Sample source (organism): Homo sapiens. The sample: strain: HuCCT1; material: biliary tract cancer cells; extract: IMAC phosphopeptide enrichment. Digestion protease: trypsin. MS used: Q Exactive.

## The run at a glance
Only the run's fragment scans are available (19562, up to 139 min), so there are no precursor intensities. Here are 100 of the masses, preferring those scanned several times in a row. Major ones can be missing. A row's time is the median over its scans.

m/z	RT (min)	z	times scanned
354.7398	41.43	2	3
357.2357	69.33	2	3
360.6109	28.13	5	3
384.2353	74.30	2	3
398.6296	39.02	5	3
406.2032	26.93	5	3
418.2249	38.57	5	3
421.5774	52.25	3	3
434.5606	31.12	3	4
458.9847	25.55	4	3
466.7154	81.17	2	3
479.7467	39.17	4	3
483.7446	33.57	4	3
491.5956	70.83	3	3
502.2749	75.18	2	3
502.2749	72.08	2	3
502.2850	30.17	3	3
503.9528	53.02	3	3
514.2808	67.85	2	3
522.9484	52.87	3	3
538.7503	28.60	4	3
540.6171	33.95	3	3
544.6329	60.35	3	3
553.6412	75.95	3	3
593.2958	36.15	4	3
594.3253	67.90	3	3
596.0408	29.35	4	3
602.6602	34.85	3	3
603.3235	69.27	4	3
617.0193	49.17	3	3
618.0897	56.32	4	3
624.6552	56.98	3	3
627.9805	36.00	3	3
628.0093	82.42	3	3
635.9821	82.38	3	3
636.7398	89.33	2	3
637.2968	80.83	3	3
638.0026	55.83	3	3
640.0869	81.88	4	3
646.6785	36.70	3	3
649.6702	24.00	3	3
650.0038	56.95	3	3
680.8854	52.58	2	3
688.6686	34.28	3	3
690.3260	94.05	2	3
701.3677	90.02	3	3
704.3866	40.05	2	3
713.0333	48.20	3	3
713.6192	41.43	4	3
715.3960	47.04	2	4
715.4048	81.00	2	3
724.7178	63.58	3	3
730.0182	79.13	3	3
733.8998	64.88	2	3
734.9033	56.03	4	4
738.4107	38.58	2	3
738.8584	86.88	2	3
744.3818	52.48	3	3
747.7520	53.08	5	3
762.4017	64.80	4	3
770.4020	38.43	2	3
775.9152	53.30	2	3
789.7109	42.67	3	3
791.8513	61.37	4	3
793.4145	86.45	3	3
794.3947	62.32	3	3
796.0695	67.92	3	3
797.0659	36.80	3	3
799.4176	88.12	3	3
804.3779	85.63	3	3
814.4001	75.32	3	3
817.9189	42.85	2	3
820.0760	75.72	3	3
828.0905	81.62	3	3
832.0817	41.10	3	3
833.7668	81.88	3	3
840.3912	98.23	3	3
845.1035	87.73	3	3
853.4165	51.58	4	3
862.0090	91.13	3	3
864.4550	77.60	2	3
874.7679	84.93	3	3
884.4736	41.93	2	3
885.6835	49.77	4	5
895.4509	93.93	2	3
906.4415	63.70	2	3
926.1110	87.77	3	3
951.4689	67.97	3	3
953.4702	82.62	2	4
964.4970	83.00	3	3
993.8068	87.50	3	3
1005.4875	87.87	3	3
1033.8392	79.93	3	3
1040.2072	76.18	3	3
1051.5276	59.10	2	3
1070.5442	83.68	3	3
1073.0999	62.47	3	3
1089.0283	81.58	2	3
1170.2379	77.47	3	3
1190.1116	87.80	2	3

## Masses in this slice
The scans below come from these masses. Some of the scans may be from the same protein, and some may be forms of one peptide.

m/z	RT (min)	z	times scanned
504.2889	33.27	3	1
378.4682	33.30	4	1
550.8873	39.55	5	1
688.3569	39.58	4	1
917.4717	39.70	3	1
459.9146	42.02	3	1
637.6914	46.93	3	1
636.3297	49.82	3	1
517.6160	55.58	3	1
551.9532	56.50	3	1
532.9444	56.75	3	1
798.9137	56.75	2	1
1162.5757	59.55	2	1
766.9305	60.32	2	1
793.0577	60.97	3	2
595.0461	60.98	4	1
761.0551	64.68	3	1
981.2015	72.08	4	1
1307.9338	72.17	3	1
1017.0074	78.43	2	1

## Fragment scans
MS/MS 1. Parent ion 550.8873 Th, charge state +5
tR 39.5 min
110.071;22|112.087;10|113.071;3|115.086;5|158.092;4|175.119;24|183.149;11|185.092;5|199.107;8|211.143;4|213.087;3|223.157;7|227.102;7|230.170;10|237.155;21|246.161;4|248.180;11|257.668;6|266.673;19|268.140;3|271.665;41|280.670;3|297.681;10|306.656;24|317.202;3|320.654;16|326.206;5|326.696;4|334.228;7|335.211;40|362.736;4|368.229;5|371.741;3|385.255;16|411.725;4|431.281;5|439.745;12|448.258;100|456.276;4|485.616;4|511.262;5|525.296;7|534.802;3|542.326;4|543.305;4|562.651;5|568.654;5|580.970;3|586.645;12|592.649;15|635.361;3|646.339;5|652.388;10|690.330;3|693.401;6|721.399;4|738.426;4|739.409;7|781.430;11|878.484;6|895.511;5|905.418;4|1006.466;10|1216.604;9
Marked peaks:
mz,ion
175.119,y(1)+ +R
385.255,y(3)+ +PL
335.211,y(5)++ +QR
895.511,y(7)+ +PE
448.258,y(7)++
646.339,y(11)++
317.202,b(1)+ +[TMT6plex]-S
237.155,b(2)++ +R
320.654,b(3)++ +S[Phospho]
158.092,y(1)-NH3+
368.229,y(3)-NH3+
652.388,y(5)-NH3+
326.696,y(5)-NH3++
781.430,y(6)-NH3+
878.484,y(7)-NH3+
439.745,y(7)-NH3++
456.276,b(2)-NH3+
542.326,b(3)-H3PO4+
271.665,b(3)-H3PO4++
534.802,b(8)-H3PO4++
183.149,internal-PI-CO
185.092,internal-PS
199.107,internal-PE-CO
211.143,internal-PI
213.087,internal-PD
227.102,internal-PE
511.262,internal-PEQR
721.399,internal-PEQRPL
110.071,H immonium
112.087,R-NH3 immonium
230.170,tag ion
Best hit: [TMT6plex]-SRS[Phospho]PITTNHRPSPDPEQRPLR 0.95

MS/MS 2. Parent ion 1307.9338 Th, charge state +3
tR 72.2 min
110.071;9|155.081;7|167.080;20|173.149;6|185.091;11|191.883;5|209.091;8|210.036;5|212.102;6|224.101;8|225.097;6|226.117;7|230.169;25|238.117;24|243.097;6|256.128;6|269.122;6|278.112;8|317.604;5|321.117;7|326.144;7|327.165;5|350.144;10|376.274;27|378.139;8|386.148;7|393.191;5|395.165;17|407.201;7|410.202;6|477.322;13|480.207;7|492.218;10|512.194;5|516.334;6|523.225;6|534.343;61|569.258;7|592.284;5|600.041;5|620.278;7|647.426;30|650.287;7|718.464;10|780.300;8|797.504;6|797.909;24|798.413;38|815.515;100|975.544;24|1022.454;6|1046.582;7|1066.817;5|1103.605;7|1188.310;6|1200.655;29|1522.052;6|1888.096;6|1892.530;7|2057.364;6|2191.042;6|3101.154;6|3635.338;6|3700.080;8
Marked peaks:
mz,ion
376.274,y(1)+ +K[TMT6plex]
477.322,y(2)+ +T
534.343,y(3)+ +G
647.426,y(4)+ +L
718.464,y(5)+ +A
815.515,y(6)+ +P
975.544,y(7)+ +C[Carbamidomethyl]
1046.582,y(8)+ +A
1103.605,y(9)+ +G
1200.655,y(10)+ +P
243.097,b(2)+ +[Acetyl]-AE
569.258,b(6)+
1022.454,b(10)+
516.334,y(3)-H2O+
797.504,y(6)-H2O+
797.909,y(16)-H3PO4++
480.207,b(5)-H2O+
155.081,internal-PG
167.080,internal-PS-H2O
185.091,internal-PS
212.102,internal-PGG
225.097,internal-SH
226.117,internal-APG
238.117,internal-PSA-H2O
256.128,internal-PSA
269.122,internal-PGGG
326.144,internal-PGGGG
327.165,internal-PSAA
386.148,internal-PGAC[Carbamidomethyl]
410.202,internal-PSAPG
110.071,H immonium
230.169,tag ion
798.413,y(16)-H3PO4++ isotope
Best hit: [Acetyl]-AEPSAATQSHSISSSSFGAEPSAPGGGGS[Phospho]PGAC[Carbamidomethyl]PALGTK[TMT6plex] 0.85

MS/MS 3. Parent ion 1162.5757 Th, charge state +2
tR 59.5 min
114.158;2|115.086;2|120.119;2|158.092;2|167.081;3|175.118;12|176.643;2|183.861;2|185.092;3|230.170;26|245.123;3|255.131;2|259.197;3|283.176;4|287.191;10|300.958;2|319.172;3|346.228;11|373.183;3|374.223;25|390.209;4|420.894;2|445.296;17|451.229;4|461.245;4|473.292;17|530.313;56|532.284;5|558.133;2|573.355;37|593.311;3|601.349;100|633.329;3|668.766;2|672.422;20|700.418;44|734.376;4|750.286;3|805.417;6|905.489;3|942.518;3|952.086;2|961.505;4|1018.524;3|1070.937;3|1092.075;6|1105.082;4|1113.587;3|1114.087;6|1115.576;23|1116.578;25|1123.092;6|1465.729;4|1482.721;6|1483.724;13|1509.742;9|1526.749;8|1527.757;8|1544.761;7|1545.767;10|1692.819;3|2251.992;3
Marked peaks:
mz,ion
175.118,y(1)+ +R
319.172,y(3)+ +GS
390.209,y(4)+ +A
461.245,y(5)+ +A
532.284,y(6)+ +A
633.329,y(7)+ +T
734.376,y(8)+ +T
805.417,y(9)+ +A
961.505,y(11)+ +GV
1018.524,y(12)+ +G
1115.576,y(13)+ +P
287.191,b(1)+ +[TMT6plex]-G
374.223,b(2)+ +S
473.292,b(3)+ +V
530.313,b(4)+ +G
601.349,b(5)+ +A
700.418,b(6)+ +V
158.092,y(1)-NH3+
245.123,y(2)-NH3+
373.183,y(4)-NH3+
1526.749,y(18)-H3PO4+
259.197,a(1)+
346.228,a(2)+
445.296,a(3)+
573.355,a(5)+
672.422,a(6)+
1113.587,precursor-H3PO4++
167.081,internal-PS-H2O
185.092,internal-PS
230.170,tag ion
1114.087,precursor-H3PO4++ isotope
1116.578,y(13)+ isotope
1527.757,y(18)-H3PO4+ isotope
Best hit: [TMT6plex]-GSVGAVPSGTS[Phospho]PGGVATTAAAGSR 0.60 / [TMT6plex]-GSVGAVPS[Phospho]GTSPGGVATTAAAGSR 0.25 / [TMT6plex]-GSVGAVPSGT[Phospho]SPGGVATTAAAGSR 0.10
Same sequence; the site is what is uncertain.

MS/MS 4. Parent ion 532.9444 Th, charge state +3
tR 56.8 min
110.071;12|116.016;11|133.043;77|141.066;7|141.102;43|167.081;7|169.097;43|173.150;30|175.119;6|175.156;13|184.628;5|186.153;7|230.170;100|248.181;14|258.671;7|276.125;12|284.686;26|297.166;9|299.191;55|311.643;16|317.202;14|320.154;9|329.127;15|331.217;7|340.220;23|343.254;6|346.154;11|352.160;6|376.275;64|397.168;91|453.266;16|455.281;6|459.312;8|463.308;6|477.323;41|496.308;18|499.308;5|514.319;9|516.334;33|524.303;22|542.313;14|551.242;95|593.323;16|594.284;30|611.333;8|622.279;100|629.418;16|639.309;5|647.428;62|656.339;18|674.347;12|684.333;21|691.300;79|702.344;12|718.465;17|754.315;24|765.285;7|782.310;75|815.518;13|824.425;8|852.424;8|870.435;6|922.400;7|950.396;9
Relative to scan 2, the neutral mass is about 2324.97 Da lighter. Shared peaks include scan 2's y(1)+, y(2)+, y(4)+, y(5)+ and y(6)+.
Marked peaks:
mz,ion
376.275,y(1)+ +K[TMT6plex]
477.323,y(2)+ +T
647.428,y(4)+ +LG
718.465,y(5)+ +A
815.518,y(6)+ +P
397.168,b(1)+ +[TMT6plex]-S[Phospho]
551.242,b(3)+ +PG
622.279,b(4)+ +A
782.310,b(5)+ +C[Carbamidomethyl]
950.396,b(7)+ +PA
459.312,y(2)-H2O+
516.334,y(3)-H2O+
258.671,y(3)-H2O++
629.418,y(4)-H2O+
453.266,b(3)-H3PO4+
524.303,b(4)-H3PO4+
684.333,b(5)-H3PO4+
852.424,b(7)-H3PO4+
594.284,a(4)+
754.315,a(5)+
922.400,a(7)+
141.102,internal-PA-CO
169.097,internal-PA
329.127,internal-AC[Carbamidomethyl]P
133.043,C(cam) immonium
230.170,tag ion
Best hit: [TMT6plex]-S[Phospho]PGAC[Carbamidomethyl]PALGTK[TMT6plex] 0.99

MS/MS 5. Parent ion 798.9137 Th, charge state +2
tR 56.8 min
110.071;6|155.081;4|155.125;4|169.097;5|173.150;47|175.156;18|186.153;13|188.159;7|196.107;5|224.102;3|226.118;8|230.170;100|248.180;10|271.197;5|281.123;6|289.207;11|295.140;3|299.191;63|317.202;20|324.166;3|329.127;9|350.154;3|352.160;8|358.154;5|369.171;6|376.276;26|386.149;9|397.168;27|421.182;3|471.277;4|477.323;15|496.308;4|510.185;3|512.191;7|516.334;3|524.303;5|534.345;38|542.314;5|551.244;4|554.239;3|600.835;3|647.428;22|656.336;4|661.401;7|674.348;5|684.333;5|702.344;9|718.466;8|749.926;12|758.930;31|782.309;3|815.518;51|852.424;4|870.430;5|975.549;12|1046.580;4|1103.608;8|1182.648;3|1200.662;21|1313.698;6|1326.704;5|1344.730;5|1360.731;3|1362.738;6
The same neutral mass as scan 4, at another charge and at about the same time. Recurring here: scan 4's b(1)+, b(3)+, b(5)+, y(1)+, y(2)+, y(4)+, y(5)+ and y(6)+.
Marked peaks:
mz,ion
376.276,y(1)+ +K[TMT6plex]
477.323,y(2)+ +T
534.345,y(3)+ +G
647.428,y(4)+ +L
718.466,y(5)+ +A
815.518,y(6)+ +P
975.549,y(7)+ +C[Carbamidomethyl]
1046.580,y(8)+ +A
1103.608,y(9)+ +G
1200.662,y(10)+ +P
600.835,y(10)++
397.168,b(1)+ +[TMT6plex]-S[Phospho]
551.244,b(3)+ +PG
782.309,b(5)+ +AC[Carbamidomethyl]
516.334,y(3)-H2O+
1182.648,y(10)-H2O+
524.303,b(4)-H3PO4+
684.333,b(5)-H3PO4+
852.424,b(7)-H3PO4+
369.171,a(1)+
749.926,precursor-H3PO4++
226.118,internal-PGA
329.127,internal-AC[Carbamidomethyl]P
386.149,internal-PGAC[Carbamidomethyl]
554.239,internal-PGAC[Carbamidomethyl]PA
230.170,tag ion
Best hit: [TMT6plex]-S[Phospho]PGAC[Carbamidomethyl]PALGTK[TMT6plex] 0.99

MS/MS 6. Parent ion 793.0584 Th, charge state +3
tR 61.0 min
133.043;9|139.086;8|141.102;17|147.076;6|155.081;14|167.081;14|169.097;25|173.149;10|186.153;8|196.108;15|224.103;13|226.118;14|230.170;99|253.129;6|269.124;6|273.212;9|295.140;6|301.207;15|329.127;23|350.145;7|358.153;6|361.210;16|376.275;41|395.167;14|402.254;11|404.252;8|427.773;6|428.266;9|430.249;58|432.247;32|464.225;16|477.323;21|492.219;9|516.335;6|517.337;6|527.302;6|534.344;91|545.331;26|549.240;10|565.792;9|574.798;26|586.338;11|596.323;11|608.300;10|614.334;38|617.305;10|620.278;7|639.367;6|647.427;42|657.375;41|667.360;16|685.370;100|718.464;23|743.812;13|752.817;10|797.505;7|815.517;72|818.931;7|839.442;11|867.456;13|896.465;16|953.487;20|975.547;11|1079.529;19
Compared with scan 5, this peptide measures about 780.34 Da heavier. Recurring here: that scan's y(1)+, y(2)+, y(3)+, y(4)+, y(5)+, y(6)+ and y(7)+.
Marked peaks:
mz,ion
376.275,y(1)+ +K[TMT6plex]
477.323,y(2)+ +T
534.344,y(3)+ +G
647.427,y(4)+ +L
718.464,y(5)+ +A
815.517,y(6)+ +P
975.547,y(7)+ +C[Carbamidomethyl]
301.207,b(1)+ +[TMT6plex]-A
430.249,b(2)+ +E
527.302,b(3)+ +P
614.334,b(4)+ +S
685.370,b(5)+ +A
839.442,b(7)+ +PG
896.465,b(8)+ +G
953.487,b(9)+ +G
516.335,y(3)-H2O+
797.505,y(6)-H2O+
596.323,b(4)-H2O+
667.360,b(5)-H2O+
1079.529,b(11)-H3PO4+
273.212,a(1)+
402.254,a(2)+
586.338,a(4)+
657.375,a(5)+
141.102,internal-AP-CO
155.081,internal-PG
169.097,internal-AP
226.118,internal-APG
269.124,internal-PGGG
329.127,internal-AC[Carbamidomethyl]P
133.043,C(cam) immonium
230.170,tag ion
Best hit: [TMT6plex]-AEPSAPGGGGS[Phospho]PGAC[Carbamidomethyl]PALGTK[TMT6plex] 0.99

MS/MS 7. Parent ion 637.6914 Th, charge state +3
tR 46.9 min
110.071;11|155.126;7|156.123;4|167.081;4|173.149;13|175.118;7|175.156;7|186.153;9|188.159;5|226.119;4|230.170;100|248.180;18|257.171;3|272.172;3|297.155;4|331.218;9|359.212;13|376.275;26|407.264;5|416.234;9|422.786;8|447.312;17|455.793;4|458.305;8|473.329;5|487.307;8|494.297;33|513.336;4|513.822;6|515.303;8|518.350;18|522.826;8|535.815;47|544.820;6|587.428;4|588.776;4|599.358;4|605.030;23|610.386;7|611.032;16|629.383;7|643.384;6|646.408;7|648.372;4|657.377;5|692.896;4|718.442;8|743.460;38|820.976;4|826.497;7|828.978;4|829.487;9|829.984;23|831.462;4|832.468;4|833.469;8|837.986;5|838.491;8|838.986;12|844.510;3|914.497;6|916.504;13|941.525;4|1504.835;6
Marked peaks:
mz,ion
376.275,y(1)+ +K[TMT6plex]
447.312,y(2)+ +A
518.350,y(3)+ +A
646.408,y(4)+ +Q
743.460,y(5)+ +P
359.212,b(1)+ +[TMT6plex]-E
416.234,b(2)+ +G
515.303,b(3)+ +V
494.297,b(5)++ +K[TMT6plex]D
629.383,y(4)-NH3+
826.497,y(6)-H3PO4+
941.525,y(7)-H3PO4+
535.815,b(6)-H3PO4++
648.372,b(8)-H3PO4++
331.218,a(1)+
487.307,a(3)+
605.030,precursor-H3PO4+++
297.155,internal-PQA
230.170,tag ion
Best hit: [TMT6plex]-EGVK[TMT6plex]DT[Phospho]PQAAK[TMT6plex] 0.99

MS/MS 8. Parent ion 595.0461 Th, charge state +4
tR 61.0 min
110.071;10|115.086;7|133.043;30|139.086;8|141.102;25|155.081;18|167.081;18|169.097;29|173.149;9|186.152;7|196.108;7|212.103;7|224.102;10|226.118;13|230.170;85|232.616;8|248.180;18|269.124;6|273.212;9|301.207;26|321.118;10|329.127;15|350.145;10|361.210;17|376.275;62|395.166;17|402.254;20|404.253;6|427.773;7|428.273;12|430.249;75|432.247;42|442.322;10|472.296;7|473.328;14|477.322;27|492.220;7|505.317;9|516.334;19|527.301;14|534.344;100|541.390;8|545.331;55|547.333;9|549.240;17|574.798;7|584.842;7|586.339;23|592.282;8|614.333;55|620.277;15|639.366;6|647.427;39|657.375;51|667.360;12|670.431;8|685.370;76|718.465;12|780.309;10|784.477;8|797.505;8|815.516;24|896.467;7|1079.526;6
The same neutral mass as scan 6, in a different charge state and at about the same time. Recurring here: scan 6's b(5)+, b(8)+, y(1)+, y(2)+, y(3)+, y(4)+, y(5)+ and y(6)+.
Marked peaks:
mz,ion
376.275,y(1)+ +K[TMT6plex]
477.322,y(2)+ +T
534.344,y(3)+ +G
647.427,y(4)+ +L
718.465,y(5)+ +A
815.516,y(6)+ +P
301.207,b(1)+ +[TMT6plex]-A
430.249,b(2)+ +E
527.301,b(3)+ +P
614.333,b(4)+ +S
685.370,b(5)+ +A
896.467,b(8)+ +PGG
516.334,y(3)-H2O+
797.505,y(6)-H2O+
667.360,b(5)-H2O+
1079.526,b(11)-H3PO4+
273.212,a(1)+
402.254,a(2)+
586.339,a(4)+
657.375,a(5)+
141.102,internal-AP-CO
155.081,internal-PG
169.097,internal-AP
212.103,internal-PGG
226.118,internal-APG
269.124,internal-PGGG
329.127,internal-AC[Carbamidomethyl]P
133.043,C(cam) immonium
230.170,tag ion
Best hit: [TMT6plex]-AEPSAPGGGGS[Phospho]PGAC[Carbamidomethyl]PALGTK[TMT6plex] 0.99

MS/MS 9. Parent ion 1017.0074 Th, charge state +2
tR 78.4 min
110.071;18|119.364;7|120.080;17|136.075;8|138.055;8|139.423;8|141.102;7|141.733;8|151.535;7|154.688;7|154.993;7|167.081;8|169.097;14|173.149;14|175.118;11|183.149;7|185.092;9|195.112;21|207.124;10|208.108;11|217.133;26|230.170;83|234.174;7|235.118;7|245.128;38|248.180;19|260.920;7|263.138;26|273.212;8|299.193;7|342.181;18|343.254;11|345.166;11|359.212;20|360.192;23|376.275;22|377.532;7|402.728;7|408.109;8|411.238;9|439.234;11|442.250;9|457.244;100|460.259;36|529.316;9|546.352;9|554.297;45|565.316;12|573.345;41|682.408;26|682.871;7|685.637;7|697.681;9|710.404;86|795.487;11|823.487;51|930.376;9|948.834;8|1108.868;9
Marked peaks:
mz,ion
263.138,y(2)+ +FP
360.192,y(3)+ +P
457.244,y(4)+ +P
554.297,y(5)+ +P
359.212,b(1)+ +[TMT6plex]-E
460.259,b(2)+ +T
573.345,b(3)+ +I
710.404,b(4)+ +H
823.487,b(5)+ +L
245.128,y(2)-H2O+
342.181,y(3)-H2O+
439.234,y(4)-H2O+
442.250,b(2)-H2O+
682.408,a(4)+
795.487,a(5)+
141.102,internal-PA-CO
169.097,internal-PA
195.112,internal-PP
207.124,internal-PH-CO
235.118,internal-PH
110.071,H immonium
120.080,F immonium
230.170,tag ion
Best hit: [TMT6plex]-ETIHLPASS[Phospho]PHPPPFP 0.75 / [TMT6plex]-ETIHLPAS[Phospho]SPHPPPFP 0.20
Same sequence; the site is what is uncertain.

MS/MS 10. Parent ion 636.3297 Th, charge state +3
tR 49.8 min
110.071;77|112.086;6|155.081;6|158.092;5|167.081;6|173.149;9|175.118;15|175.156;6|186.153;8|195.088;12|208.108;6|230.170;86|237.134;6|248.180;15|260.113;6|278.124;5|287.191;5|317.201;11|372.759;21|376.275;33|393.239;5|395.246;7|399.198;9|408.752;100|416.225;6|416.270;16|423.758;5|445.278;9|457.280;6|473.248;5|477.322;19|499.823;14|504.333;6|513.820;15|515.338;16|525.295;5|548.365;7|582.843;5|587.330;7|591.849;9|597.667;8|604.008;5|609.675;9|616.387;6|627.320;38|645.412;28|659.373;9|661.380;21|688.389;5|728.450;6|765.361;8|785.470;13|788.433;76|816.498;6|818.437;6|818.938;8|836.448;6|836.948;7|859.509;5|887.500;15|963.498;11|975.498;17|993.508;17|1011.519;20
Marked peaks:
mz,ion
175.118,y(1)+ +R
416.225,y(4)+ +PGS
473.248,y(5)+ +G
627.320,y(7)+ +PG
287.191,b(1)+ +[TMT6plex]-G
816.498,b(4)+ +GK[TMT6plex]D
408.752,b(4)++
457.280,b(5)++ +P
513.820,b(6)++ +L
158.092,y(1)-NH3+
399.198,y(4)-NH3+
993.508,y(11)-H3PO4+
591.849,b(8)-H3PO4++
112.086,R-NH3 immonium
230.170,tag ion
Best hit: [TMT6plex]-GGK[TMT6plex]DPLSS[Phospho]PGGPGSR 0.85 / [TMT6plex]-GGK[TMT6plex]DPLS[Phospho]SPGGPGSR 0.10
Same sequence; the site is what is uncertain.

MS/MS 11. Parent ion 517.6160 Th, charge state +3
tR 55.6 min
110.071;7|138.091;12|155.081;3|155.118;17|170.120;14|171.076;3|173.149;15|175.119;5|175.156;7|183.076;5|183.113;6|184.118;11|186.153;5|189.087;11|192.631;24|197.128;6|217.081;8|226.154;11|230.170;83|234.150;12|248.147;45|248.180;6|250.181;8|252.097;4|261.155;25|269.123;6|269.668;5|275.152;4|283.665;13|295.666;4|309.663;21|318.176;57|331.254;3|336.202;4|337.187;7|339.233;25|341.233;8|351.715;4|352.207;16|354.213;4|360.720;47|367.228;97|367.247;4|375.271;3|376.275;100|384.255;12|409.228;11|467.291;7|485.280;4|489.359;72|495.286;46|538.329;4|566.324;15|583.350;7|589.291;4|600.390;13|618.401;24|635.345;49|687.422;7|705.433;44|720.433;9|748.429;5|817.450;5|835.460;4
Marked peaks:
mz,ion
376.275,y(1)+ +K[TMT6plex]
489.359,y(2)+ +L
618.401,y(3)+ +E
705.433,y(4)+ +S
367.228,b(1)+ +[TMT6plex]-H
184.118,b(1)++
495.286,b(2)+ +Q
248.147,b(2)++
566.324,b(3)+ +A
283.665,b(3)++
600.390,y(3)-H2O+
687.422,y(4)-H2O+
275.152,b(3)-NH3++
635.345,b(4)-H3PO4+
318.176,b(4)-H3PO4++
748.429,b(5)-H3PO4+
835.460,b(6)-H3PO4+
339.233,a(1)+
467.291,a(2)+
538.329,a(3)+
189.087,internal-SE-CO
217.081,internal-SE
110.071,H immonium
230.170,tag ion
Best hit: [TMT6plex]-HQAS[Phospho]ISELK[TMT6plex] 0.99

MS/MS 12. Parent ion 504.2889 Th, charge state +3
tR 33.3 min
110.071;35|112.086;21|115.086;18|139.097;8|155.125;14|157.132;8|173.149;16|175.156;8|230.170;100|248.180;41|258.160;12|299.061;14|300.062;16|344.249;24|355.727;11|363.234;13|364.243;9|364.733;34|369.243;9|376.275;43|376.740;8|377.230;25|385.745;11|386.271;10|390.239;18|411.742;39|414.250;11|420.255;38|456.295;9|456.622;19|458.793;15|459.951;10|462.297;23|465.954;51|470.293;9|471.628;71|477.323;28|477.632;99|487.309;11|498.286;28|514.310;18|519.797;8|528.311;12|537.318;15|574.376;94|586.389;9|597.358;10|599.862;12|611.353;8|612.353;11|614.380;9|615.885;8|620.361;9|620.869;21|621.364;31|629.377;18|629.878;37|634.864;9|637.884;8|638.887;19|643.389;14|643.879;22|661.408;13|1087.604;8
Marked peaks:
mz,ion
376.275,y(1)+ +K[TMT6plex]
477.323,y(2)+ +T
574.376,y(3)+ +P
386.271,b(1)+ +[TMT6plex]-R
258.160,b(2)++ +E
614.380,b(3)+ +V
385.745,b(4)++ +R
514.310,y(7)-H3PO4++
597.358,b(3)-NH3+
376.740,b(4)-H2O++
377.230,b(4)-NH3++
420.255,b(5)-H3PO4++
586.389,a(3)+
471.628,precursor-H3PO4+++
498.286,precursor-H2O+++
112.086,R-NH3 immonium
230.170,tag ion
Best hit: [TMT6plex]-REVRS[Phospho]PTK[TMT6plex] 0.99

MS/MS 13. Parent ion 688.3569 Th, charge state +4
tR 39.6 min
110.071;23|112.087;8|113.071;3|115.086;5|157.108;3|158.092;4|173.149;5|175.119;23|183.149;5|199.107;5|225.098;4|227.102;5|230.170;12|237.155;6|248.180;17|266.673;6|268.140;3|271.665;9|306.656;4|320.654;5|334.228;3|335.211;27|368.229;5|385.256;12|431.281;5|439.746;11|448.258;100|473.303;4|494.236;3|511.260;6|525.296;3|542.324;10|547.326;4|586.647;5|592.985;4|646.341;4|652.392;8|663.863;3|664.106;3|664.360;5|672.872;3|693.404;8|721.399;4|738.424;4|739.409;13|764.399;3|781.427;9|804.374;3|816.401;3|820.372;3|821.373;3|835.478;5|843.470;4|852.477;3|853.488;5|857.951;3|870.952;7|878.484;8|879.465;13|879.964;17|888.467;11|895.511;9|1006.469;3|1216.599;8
Same neutral mass as scan 1, in a different charge state and at about the same time. Recurring here: that scan's b(2)++, b(3)++, y(1)+, y(3)+, y(5)++, y(7)+, y(7)++ and y(11)++.
Marked peaks:
mz,ion
175.119,y(1)+ +R
385.256,y(3)+ +PL
335.211,y(5)++ +QR
895.511,y(7)+ +PE
448.258,y(7)++
646.341,y(11)++
473.303,b(2)+ +[TMT6plex]-SR
237.155,b(2)++
320.654,b(3)++ +S[Phospho]
157.108,y(1)-H2O+
158.092,y(1)-NH3+
368.229,y(3)-NH3+
652.392,y(5)-NH3+
781.427,y(6)-NH3+
878.484,y(7)-NH3+
439.746,y(7)-NH3++
542.324,b(3)-H3PO4+
271.665,b(3)-H3PO4++
879.465,b(14)-H3PO4++
663.863,precursor-H3PO4++++
199.107,internal-PE-CO
227.102,internal-PE
511.260,internal-PEQR
721.399,internal-PEQRPL
110.071,H immonium
112.087,R-NH3 immonium
230.170,tag ion
879.964,b(14)-H3PO4++ isotope
Best hit: [TMT6plex]-SRS[Phospho]PITTNHRPSPDPEQRPLR 0.90

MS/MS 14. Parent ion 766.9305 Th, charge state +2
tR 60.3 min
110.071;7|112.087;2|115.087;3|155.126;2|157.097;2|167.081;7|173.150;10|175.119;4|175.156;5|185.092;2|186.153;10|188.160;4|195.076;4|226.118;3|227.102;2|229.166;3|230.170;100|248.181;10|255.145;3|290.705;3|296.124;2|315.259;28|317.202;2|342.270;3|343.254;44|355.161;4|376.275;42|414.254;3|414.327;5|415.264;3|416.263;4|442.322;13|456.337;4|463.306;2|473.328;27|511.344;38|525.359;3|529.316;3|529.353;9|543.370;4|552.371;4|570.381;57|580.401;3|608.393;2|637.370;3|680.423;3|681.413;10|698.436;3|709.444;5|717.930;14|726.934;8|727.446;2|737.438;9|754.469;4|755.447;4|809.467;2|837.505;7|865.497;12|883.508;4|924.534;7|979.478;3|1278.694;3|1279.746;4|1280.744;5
Marked peaks:
mz,ion
376.275,y(1)+ +K[TMT6plex]
473.328,y(2)+ +P
570.381,y(3)+ +P
698.436,y(4)+ +Q
924.534,y(6)+ +PE
343.254,b(1)+ +[TMT6plex]-L
442.322,b(2)+ +V
552.371,y(3)-H2O+
681.413,y(4)-NH3+
809.467,y(5)-H2O+
511.344,b(3)-H3PO4+
608.393,b(4)-H3PO4+
737.438,b(5)-H3PO4+
865.497,b(6)-H3PO4+
315.259,a(1)+
414.327,a(2)+
226.118,internal-QP
227.102,internal-PE
355.161,internal-PEQ
230.170,tag ion
Best hit: [TMT6plex]-LVS[Phospho]PEQPPK[TMT6plex] 0.99

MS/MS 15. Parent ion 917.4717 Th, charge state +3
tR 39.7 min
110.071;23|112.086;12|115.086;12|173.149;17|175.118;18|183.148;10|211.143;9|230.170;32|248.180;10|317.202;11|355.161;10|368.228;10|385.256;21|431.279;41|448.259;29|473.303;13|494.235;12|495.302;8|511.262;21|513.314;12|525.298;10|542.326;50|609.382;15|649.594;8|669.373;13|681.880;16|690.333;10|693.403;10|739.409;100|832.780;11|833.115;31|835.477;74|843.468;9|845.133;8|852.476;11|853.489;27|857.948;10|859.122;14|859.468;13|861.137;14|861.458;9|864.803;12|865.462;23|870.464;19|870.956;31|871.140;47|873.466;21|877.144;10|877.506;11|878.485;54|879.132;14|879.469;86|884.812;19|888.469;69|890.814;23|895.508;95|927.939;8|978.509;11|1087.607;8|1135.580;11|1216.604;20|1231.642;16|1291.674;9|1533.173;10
The same neutral mass as scan 13, in a different charge state and at about the same time. The peaks in common include that scan's b(2)+, y(1)+, y(3)+, y(7)+ and y(7)++.
Marked peaks:
mz,ion
175.118,y(1)+ +R
385.256,y(3)+ +PL
895.508,y(7)+
448.259,y(7)++
1291.674,y(11)+
317.202,b(1)+ +[TMT6plex]-S
473.303,b(2)+ +R
368.228,y(3)-NH3+
877.506,y(7)-H2O+
878.485,y(7)-NH3+
542.326,b(3)-H3PO4+
879.469,b(14)-H3PO4++
884.812,precursor-H3PO4+++
355.161,internal-PEQ
495.302,internal-QRPL
511.262,internal-PEQR
110.071,H immonium
112.086,R-NH3 immonium
230.170,tag ion
Best hit: [TMT6plex]-SRS[Phospho]PITTNHRPSPDPEQRPLR 0.80

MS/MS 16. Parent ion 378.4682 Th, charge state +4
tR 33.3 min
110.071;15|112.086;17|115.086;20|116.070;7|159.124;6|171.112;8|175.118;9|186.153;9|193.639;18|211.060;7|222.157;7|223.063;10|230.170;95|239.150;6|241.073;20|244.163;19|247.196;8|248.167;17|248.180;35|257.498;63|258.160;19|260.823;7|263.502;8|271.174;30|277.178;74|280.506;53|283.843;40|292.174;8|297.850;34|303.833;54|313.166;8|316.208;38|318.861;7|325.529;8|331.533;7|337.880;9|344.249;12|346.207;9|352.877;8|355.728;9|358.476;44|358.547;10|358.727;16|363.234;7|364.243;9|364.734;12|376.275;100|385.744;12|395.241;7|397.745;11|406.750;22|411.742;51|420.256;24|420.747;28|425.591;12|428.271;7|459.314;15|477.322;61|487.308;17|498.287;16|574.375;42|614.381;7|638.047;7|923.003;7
The same neutral mass as scan 12, at another charge and at about the same time. Recurring here: that scan's b(2)++, b(3)+, b(4)++, y(1)+, y(2)+ and y(3)+.
Marked peaks:
mz,ion
376.275,y(1)+ +K[TMT6plex]
477.322,y(2)+ +T
574.375,y(3)+ +P
193.639,b(1)++ +[TMT6plex]-R
258.160,b(2)++ +E
614.381,b(3)+ +V
385.744,b(4)++ +R
257.498,b(4)+++
313.166,b(5)+++ +S[Phospho]
459.314,y(2)-H2O+
498.287,b(2)-NH3+
420.256,b(5)-H3PO4++
112.086,R-NH3 immonium
230.170,tag ion
Best hit: [TMT6plex]-REVRS[Phospho]PTK[TMT6plex] 0.99

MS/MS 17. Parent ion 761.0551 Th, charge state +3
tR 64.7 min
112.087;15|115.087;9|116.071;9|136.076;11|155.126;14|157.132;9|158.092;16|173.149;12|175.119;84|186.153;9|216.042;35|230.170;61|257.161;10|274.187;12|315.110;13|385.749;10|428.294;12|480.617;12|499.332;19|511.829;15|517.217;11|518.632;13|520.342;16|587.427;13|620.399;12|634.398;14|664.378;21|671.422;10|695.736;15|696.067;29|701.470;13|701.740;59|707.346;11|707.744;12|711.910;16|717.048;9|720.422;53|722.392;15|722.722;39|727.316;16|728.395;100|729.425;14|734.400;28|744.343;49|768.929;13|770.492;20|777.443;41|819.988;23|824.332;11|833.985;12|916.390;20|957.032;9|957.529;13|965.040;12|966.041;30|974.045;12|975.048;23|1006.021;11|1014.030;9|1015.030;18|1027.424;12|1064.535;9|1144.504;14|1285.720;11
Marked peaks:
mz,ion
175.119,y(1)+ +R
274.187,y(2)+ +V
517.217,y(3)+ +Y[Phospho]
744.343,y(5)+ +NI
916.390,y(7)+ +GD
1144.504,y(9)+ +VE
707.346,y(11)++ +LR
587.427,b(1)+ +[TMT6plex]-K[TMT6plex]
701.470,b(2)+ +N
158.092,y(1)-NH3+
257.161,y(2)-NH3+
727.316,y(5)-NH3+
1027.424,y(8)-H2O+
770.492,b(3)-H3PO4+
385.749,b(3)-H3PO4++
520.342,b(5)-H3PO4++
634.398,b(7)-H3PO4++
720.422,b(9)-H3PO4++
777.443,b(10)-H3PO4++
833.985,b(11)-H3PO4++
728.395,precursor-H3PO4+++
112.087,R-NH3 immonium
136.076,Y immonium
216.042,Y(ph) immonium
230.170,tag ion
Best hit: [TMT6plex]-K[TMT6plex]NS[Phospho]LRVEGDNIY[Phospho]VR 0.99

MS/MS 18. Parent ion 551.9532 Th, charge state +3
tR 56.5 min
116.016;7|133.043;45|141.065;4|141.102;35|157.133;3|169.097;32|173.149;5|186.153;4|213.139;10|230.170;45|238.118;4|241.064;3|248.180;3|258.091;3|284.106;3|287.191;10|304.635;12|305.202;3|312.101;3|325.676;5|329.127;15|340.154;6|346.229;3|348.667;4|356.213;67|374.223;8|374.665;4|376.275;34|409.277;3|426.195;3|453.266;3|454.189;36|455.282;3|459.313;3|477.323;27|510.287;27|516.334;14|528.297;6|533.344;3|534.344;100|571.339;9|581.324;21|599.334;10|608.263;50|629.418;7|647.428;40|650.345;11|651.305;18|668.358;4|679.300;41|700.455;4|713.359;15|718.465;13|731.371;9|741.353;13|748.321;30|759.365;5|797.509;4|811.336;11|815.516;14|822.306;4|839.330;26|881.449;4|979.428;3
Relative to scan 5, this peptide measures about 57.02 Da heavier. Shared peaks include that scan's y(1)+, y(2)+, y(3)+, y(4)+, y(5)+ and y(6)+. Moved by the same mass: that scan's b(1)+ to 454.189 (b(2)+ here), b(3)+ to 608.263 (b(4)+ here), b(5)+ to 839.330 (b(6)+ here).
Marked peaks:
mz,ion
376.275,y(1)+ +K[TMT6plex]
477.323,y(2)+ +T
534.344,y(3)+ +G
647.428,y(4)+ +L
718.465,y(5)+ +A
815.516,y(6)+ +P
287.191,b(1)+ +[TMT6plex]-G
454.189,b(2)+ +S[Phospho]
608.263,b(4)+ +PG
679.300,b(5)+ +A
839.330,b(6)+ +C[Carbamidomethyl]
459.313,y(2)-H2O+
516.334,y(3)-H2O+
629.418,y(4)-H2O+
700.455,y(5)-H2O+
797.509,y(6)-H2O+
356.213,b(2)-H3PO4+
453.266,b(3)-H3PO4+
510.287,b(4)-H3PO4+
581.324,b(5)-H3PO4+
741.353,b(6)-H3PO4+
426.195,a(2)+
651.305,a(5)+
811.336,a(6)+
141.102,internal-PA-CO
169.097,internal-PA
258.091,internal-C[Carbamidomethyl]P
329.127,internal-AC[Carbamidomethyl]P
133.043,C(cam) immonium
230.170,tag ion
Best hit: [TMT6plex]-GS[Phospho]PGAC[Carbamidomethyl]PALGTK[TMT6plex] 0.99

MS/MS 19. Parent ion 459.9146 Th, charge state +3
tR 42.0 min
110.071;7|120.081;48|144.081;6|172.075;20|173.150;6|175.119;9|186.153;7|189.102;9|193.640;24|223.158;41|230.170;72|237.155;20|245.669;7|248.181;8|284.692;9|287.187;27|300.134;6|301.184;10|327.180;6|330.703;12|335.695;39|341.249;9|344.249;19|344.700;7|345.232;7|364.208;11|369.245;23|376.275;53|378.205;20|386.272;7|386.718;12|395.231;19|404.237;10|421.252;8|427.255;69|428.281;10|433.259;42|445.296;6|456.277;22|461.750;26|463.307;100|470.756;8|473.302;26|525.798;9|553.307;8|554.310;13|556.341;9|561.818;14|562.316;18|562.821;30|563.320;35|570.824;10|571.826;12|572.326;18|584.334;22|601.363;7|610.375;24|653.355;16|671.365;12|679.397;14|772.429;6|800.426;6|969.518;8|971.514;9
Marked peaks:
mz,ion
376.275,y(1)+ +K[TMT6plex]
463.307,y(2)+ +S
610.375,y(3)+ +F
386.272,b(1)+ +[TMT6plex]-R
193.640,b(1)++
473.302,b(2)+ +S
237.155,b(2)++
601.363,b(3)+ +Q
301.184,b(3)++
445.296,y(2)-H2O+
679.397,y(4)-H3PO4+
456.277,b(2)-NH3+
584.334,b(3)-NH3+
335.695,b(4)-H3PO4++
427.255,precursor-H3PO4+++
120.081,F immonium
230.170,tag ion
Best hit: [TMT6plex]-RSQS[Phospho]FSK[TMT6plex] 0.99

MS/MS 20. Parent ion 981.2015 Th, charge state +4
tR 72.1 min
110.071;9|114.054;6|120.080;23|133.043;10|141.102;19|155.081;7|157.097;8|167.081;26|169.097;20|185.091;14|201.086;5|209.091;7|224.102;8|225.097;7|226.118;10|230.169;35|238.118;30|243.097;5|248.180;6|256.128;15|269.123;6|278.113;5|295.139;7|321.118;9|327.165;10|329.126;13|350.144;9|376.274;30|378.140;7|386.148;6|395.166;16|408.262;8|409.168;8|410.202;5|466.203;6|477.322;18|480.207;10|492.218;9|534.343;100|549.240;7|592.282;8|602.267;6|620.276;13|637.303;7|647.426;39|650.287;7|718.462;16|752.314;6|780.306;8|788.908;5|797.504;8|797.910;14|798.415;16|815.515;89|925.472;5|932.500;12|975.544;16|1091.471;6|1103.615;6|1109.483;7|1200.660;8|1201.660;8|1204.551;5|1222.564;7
The same neutral mass as scan 2, in a different charge state and at about the same time. The peaks in common include that scan's y(1)+, y(2)+, y(3)+, y(4)+, y(5)+, y(6)+, y(7)+ and y(10)+.
Marked peaks:
mz,ion
376.274,y(1)+ +K[TMT6plex]
477.322,y(2)+ +T
534.343,y(3)+ +G
647.426,y(4)+ +L
718.462,y(5)+ +A
815.515,y(6)+ +P
408.262,y(6)++
975.544,y(7)+ +C[Carbamidomethyl]
1200.660,y(10)+ +PGA
114.054,b(1)+ +[Acetyl]-A
243.097,b(2)+ +E
1109.483,b(11)+
1222.564,b(12)+ +I
797.504,y(6)-H2O+
797.910,y(16)-H3PO4++
925.472,y(19)-H3PO4++
409.168,b(4)-H2O+
480.207,b(5)-H2O+
1091.471,b(11)-H2O+
1204.551,b(12)-H2O+
141.102,internal-AP-CO
155.081,internal-PG
157.097,internal-PS-CO
167.081,internal-PS-H2O
169.097,internal-AP
185.091,internal-PS
201.086,internal-AE
225.097,internal-SH
226.118,internal-APG
238.118,internal-PSA-H2O
256.128,internal-PSA
269.123,internal-PGGG
327.165,internal-PSAA
329.126,internal-AC[Carbamidomethyl]P
386.148,internal-PGAC[Carbamidomethyl]
410.202,internal-PSAPG
110.071,H immonium
120.080,F immonium
133.043,C(cam) immonium
230.169,tag ion
798.415,y(16)-H3PO4++ isotope
1201.660,y(10)+ isotope
Best hit: [Acetyl]-AEPSAATQSHSISSSSFGAEPSAPGGGGS[Phospho]PGAC[Carbamidomethyl]PALGTK[TMT6plex] 0.80

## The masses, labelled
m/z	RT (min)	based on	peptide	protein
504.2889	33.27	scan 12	[TMT6plex]-REVRS[Phospho]PTK[TMT6plex]	EPB41L2
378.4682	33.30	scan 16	[TMT6plex]-REVRS[Phospho]PTK[TMT6plex]	EPB41L2
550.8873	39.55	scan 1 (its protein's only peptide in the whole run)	[TMT6plex]-SRS[Phospho]PITTNHRPSPDPEQRPLR	ETV6 (rests on one peptide)
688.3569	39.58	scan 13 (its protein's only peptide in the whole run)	[TMT6plex]-SRS[Phospho]PITTNHRPSPDPEQRPLR	ETV6 (rests on one peptide)
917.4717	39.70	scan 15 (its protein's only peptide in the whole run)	[TMT6plex]-SRS[Phospho]PITTNHRPSPDPEQRPLR (uncertain)	ETV6, if the peptide is right (rests on one peptide)
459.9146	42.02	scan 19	[TMT6plex]-RSQS[Phospho]FSK[TMT6plex]	COBLL1
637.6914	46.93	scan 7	[TMT6plex]-EGVK[TMT6plex]DT[Phospho]PQAAK[TMT6plex]	ZC3H8
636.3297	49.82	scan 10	[TMT6plex]-GGK[TMT6plex]DPLSS[Phospho]PGGPGSR (site uncertain)	EML3
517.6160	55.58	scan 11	[TMT6plex]-HQAS[Phospho]ISELK[TMT6plex]	EPB41L2
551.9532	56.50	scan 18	[TMT6plex]-GS[Phospho]PGAC[Carbamidomethyl]PALGTK[TMT6plex]	RTN3
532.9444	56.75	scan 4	[TMT6plex]-S[Phospho]PGAC[Carbamidomethyl]PALGTK[TMT6plex]	RTN3
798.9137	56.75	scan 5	[TMT6plex]-S[Phospho]PGAC[Carbamidomethyl]PALGTK[TMT6plex]	RTN3
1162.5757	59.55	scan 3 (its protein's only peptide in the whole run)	[TMT6plex]-GSVGAVPSGTS[Phospho]PGGVATTAAAGSR (site uncertain)	NFXL1 (rests on one peptide)
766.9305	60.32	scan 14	[TMT6plex]-LVS[Phospho]PEQPPK[TMT6plex]	EPB41L2
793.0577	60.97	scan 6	[TMT6plex]-AEPSAPGGGGS[Phospho]PGAC[Carbamidomethyl]PALGTK[TMT6plex]	RTN3
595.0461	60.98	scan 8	[TMT6plex]-AEPSAPGGGGS[Phospho]PGAC[Carbamidomethyl]PALGTK[TMT6plex]	RTN3
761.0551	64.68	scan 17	[TMT6plex]-K[TMT6plex]NS[Phospho]LRVEGDNIY[Phospho]VR	EPB41L2
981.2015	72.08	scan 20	[Acetyl]-AEPSAATQSHSISSSSFGAEPSAPGGGGS[Phospho]PGAC[Carbamidomethyl]PALGTK[TMT6plex] (uncertain)	RTN3, if the peptide is right
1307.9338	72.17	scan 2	[Acetyl]-AEPSAATQSHSISSSSFGAEPSAPGGGGS[Phospho]PGAC[Carbamidomethyl]PALGTK[TMT6plex]	RTN3
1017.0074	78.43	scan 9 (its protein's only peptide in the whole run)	[TMT6plex]-ETIHLPASS[Phospho]PHPPPFP (site uncertain)	GDA (rests on one peptide)

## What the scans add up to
- Scans 2, 4, 5, 6, 8 and 18: 4 peptides of Reticulon-3 (RTN3, O95197). These scans cover residues 2-40 of its 1032 residues. Scan 20 may belong here too.
- Scans 11, 12, 14, 16 and 17: 4 peptides of Band 4.1-like protein 2 (EPB41L2, O43491). These scans cover residues 497-505, 594-601, 612-625 and 644-652 of its 1005 residues.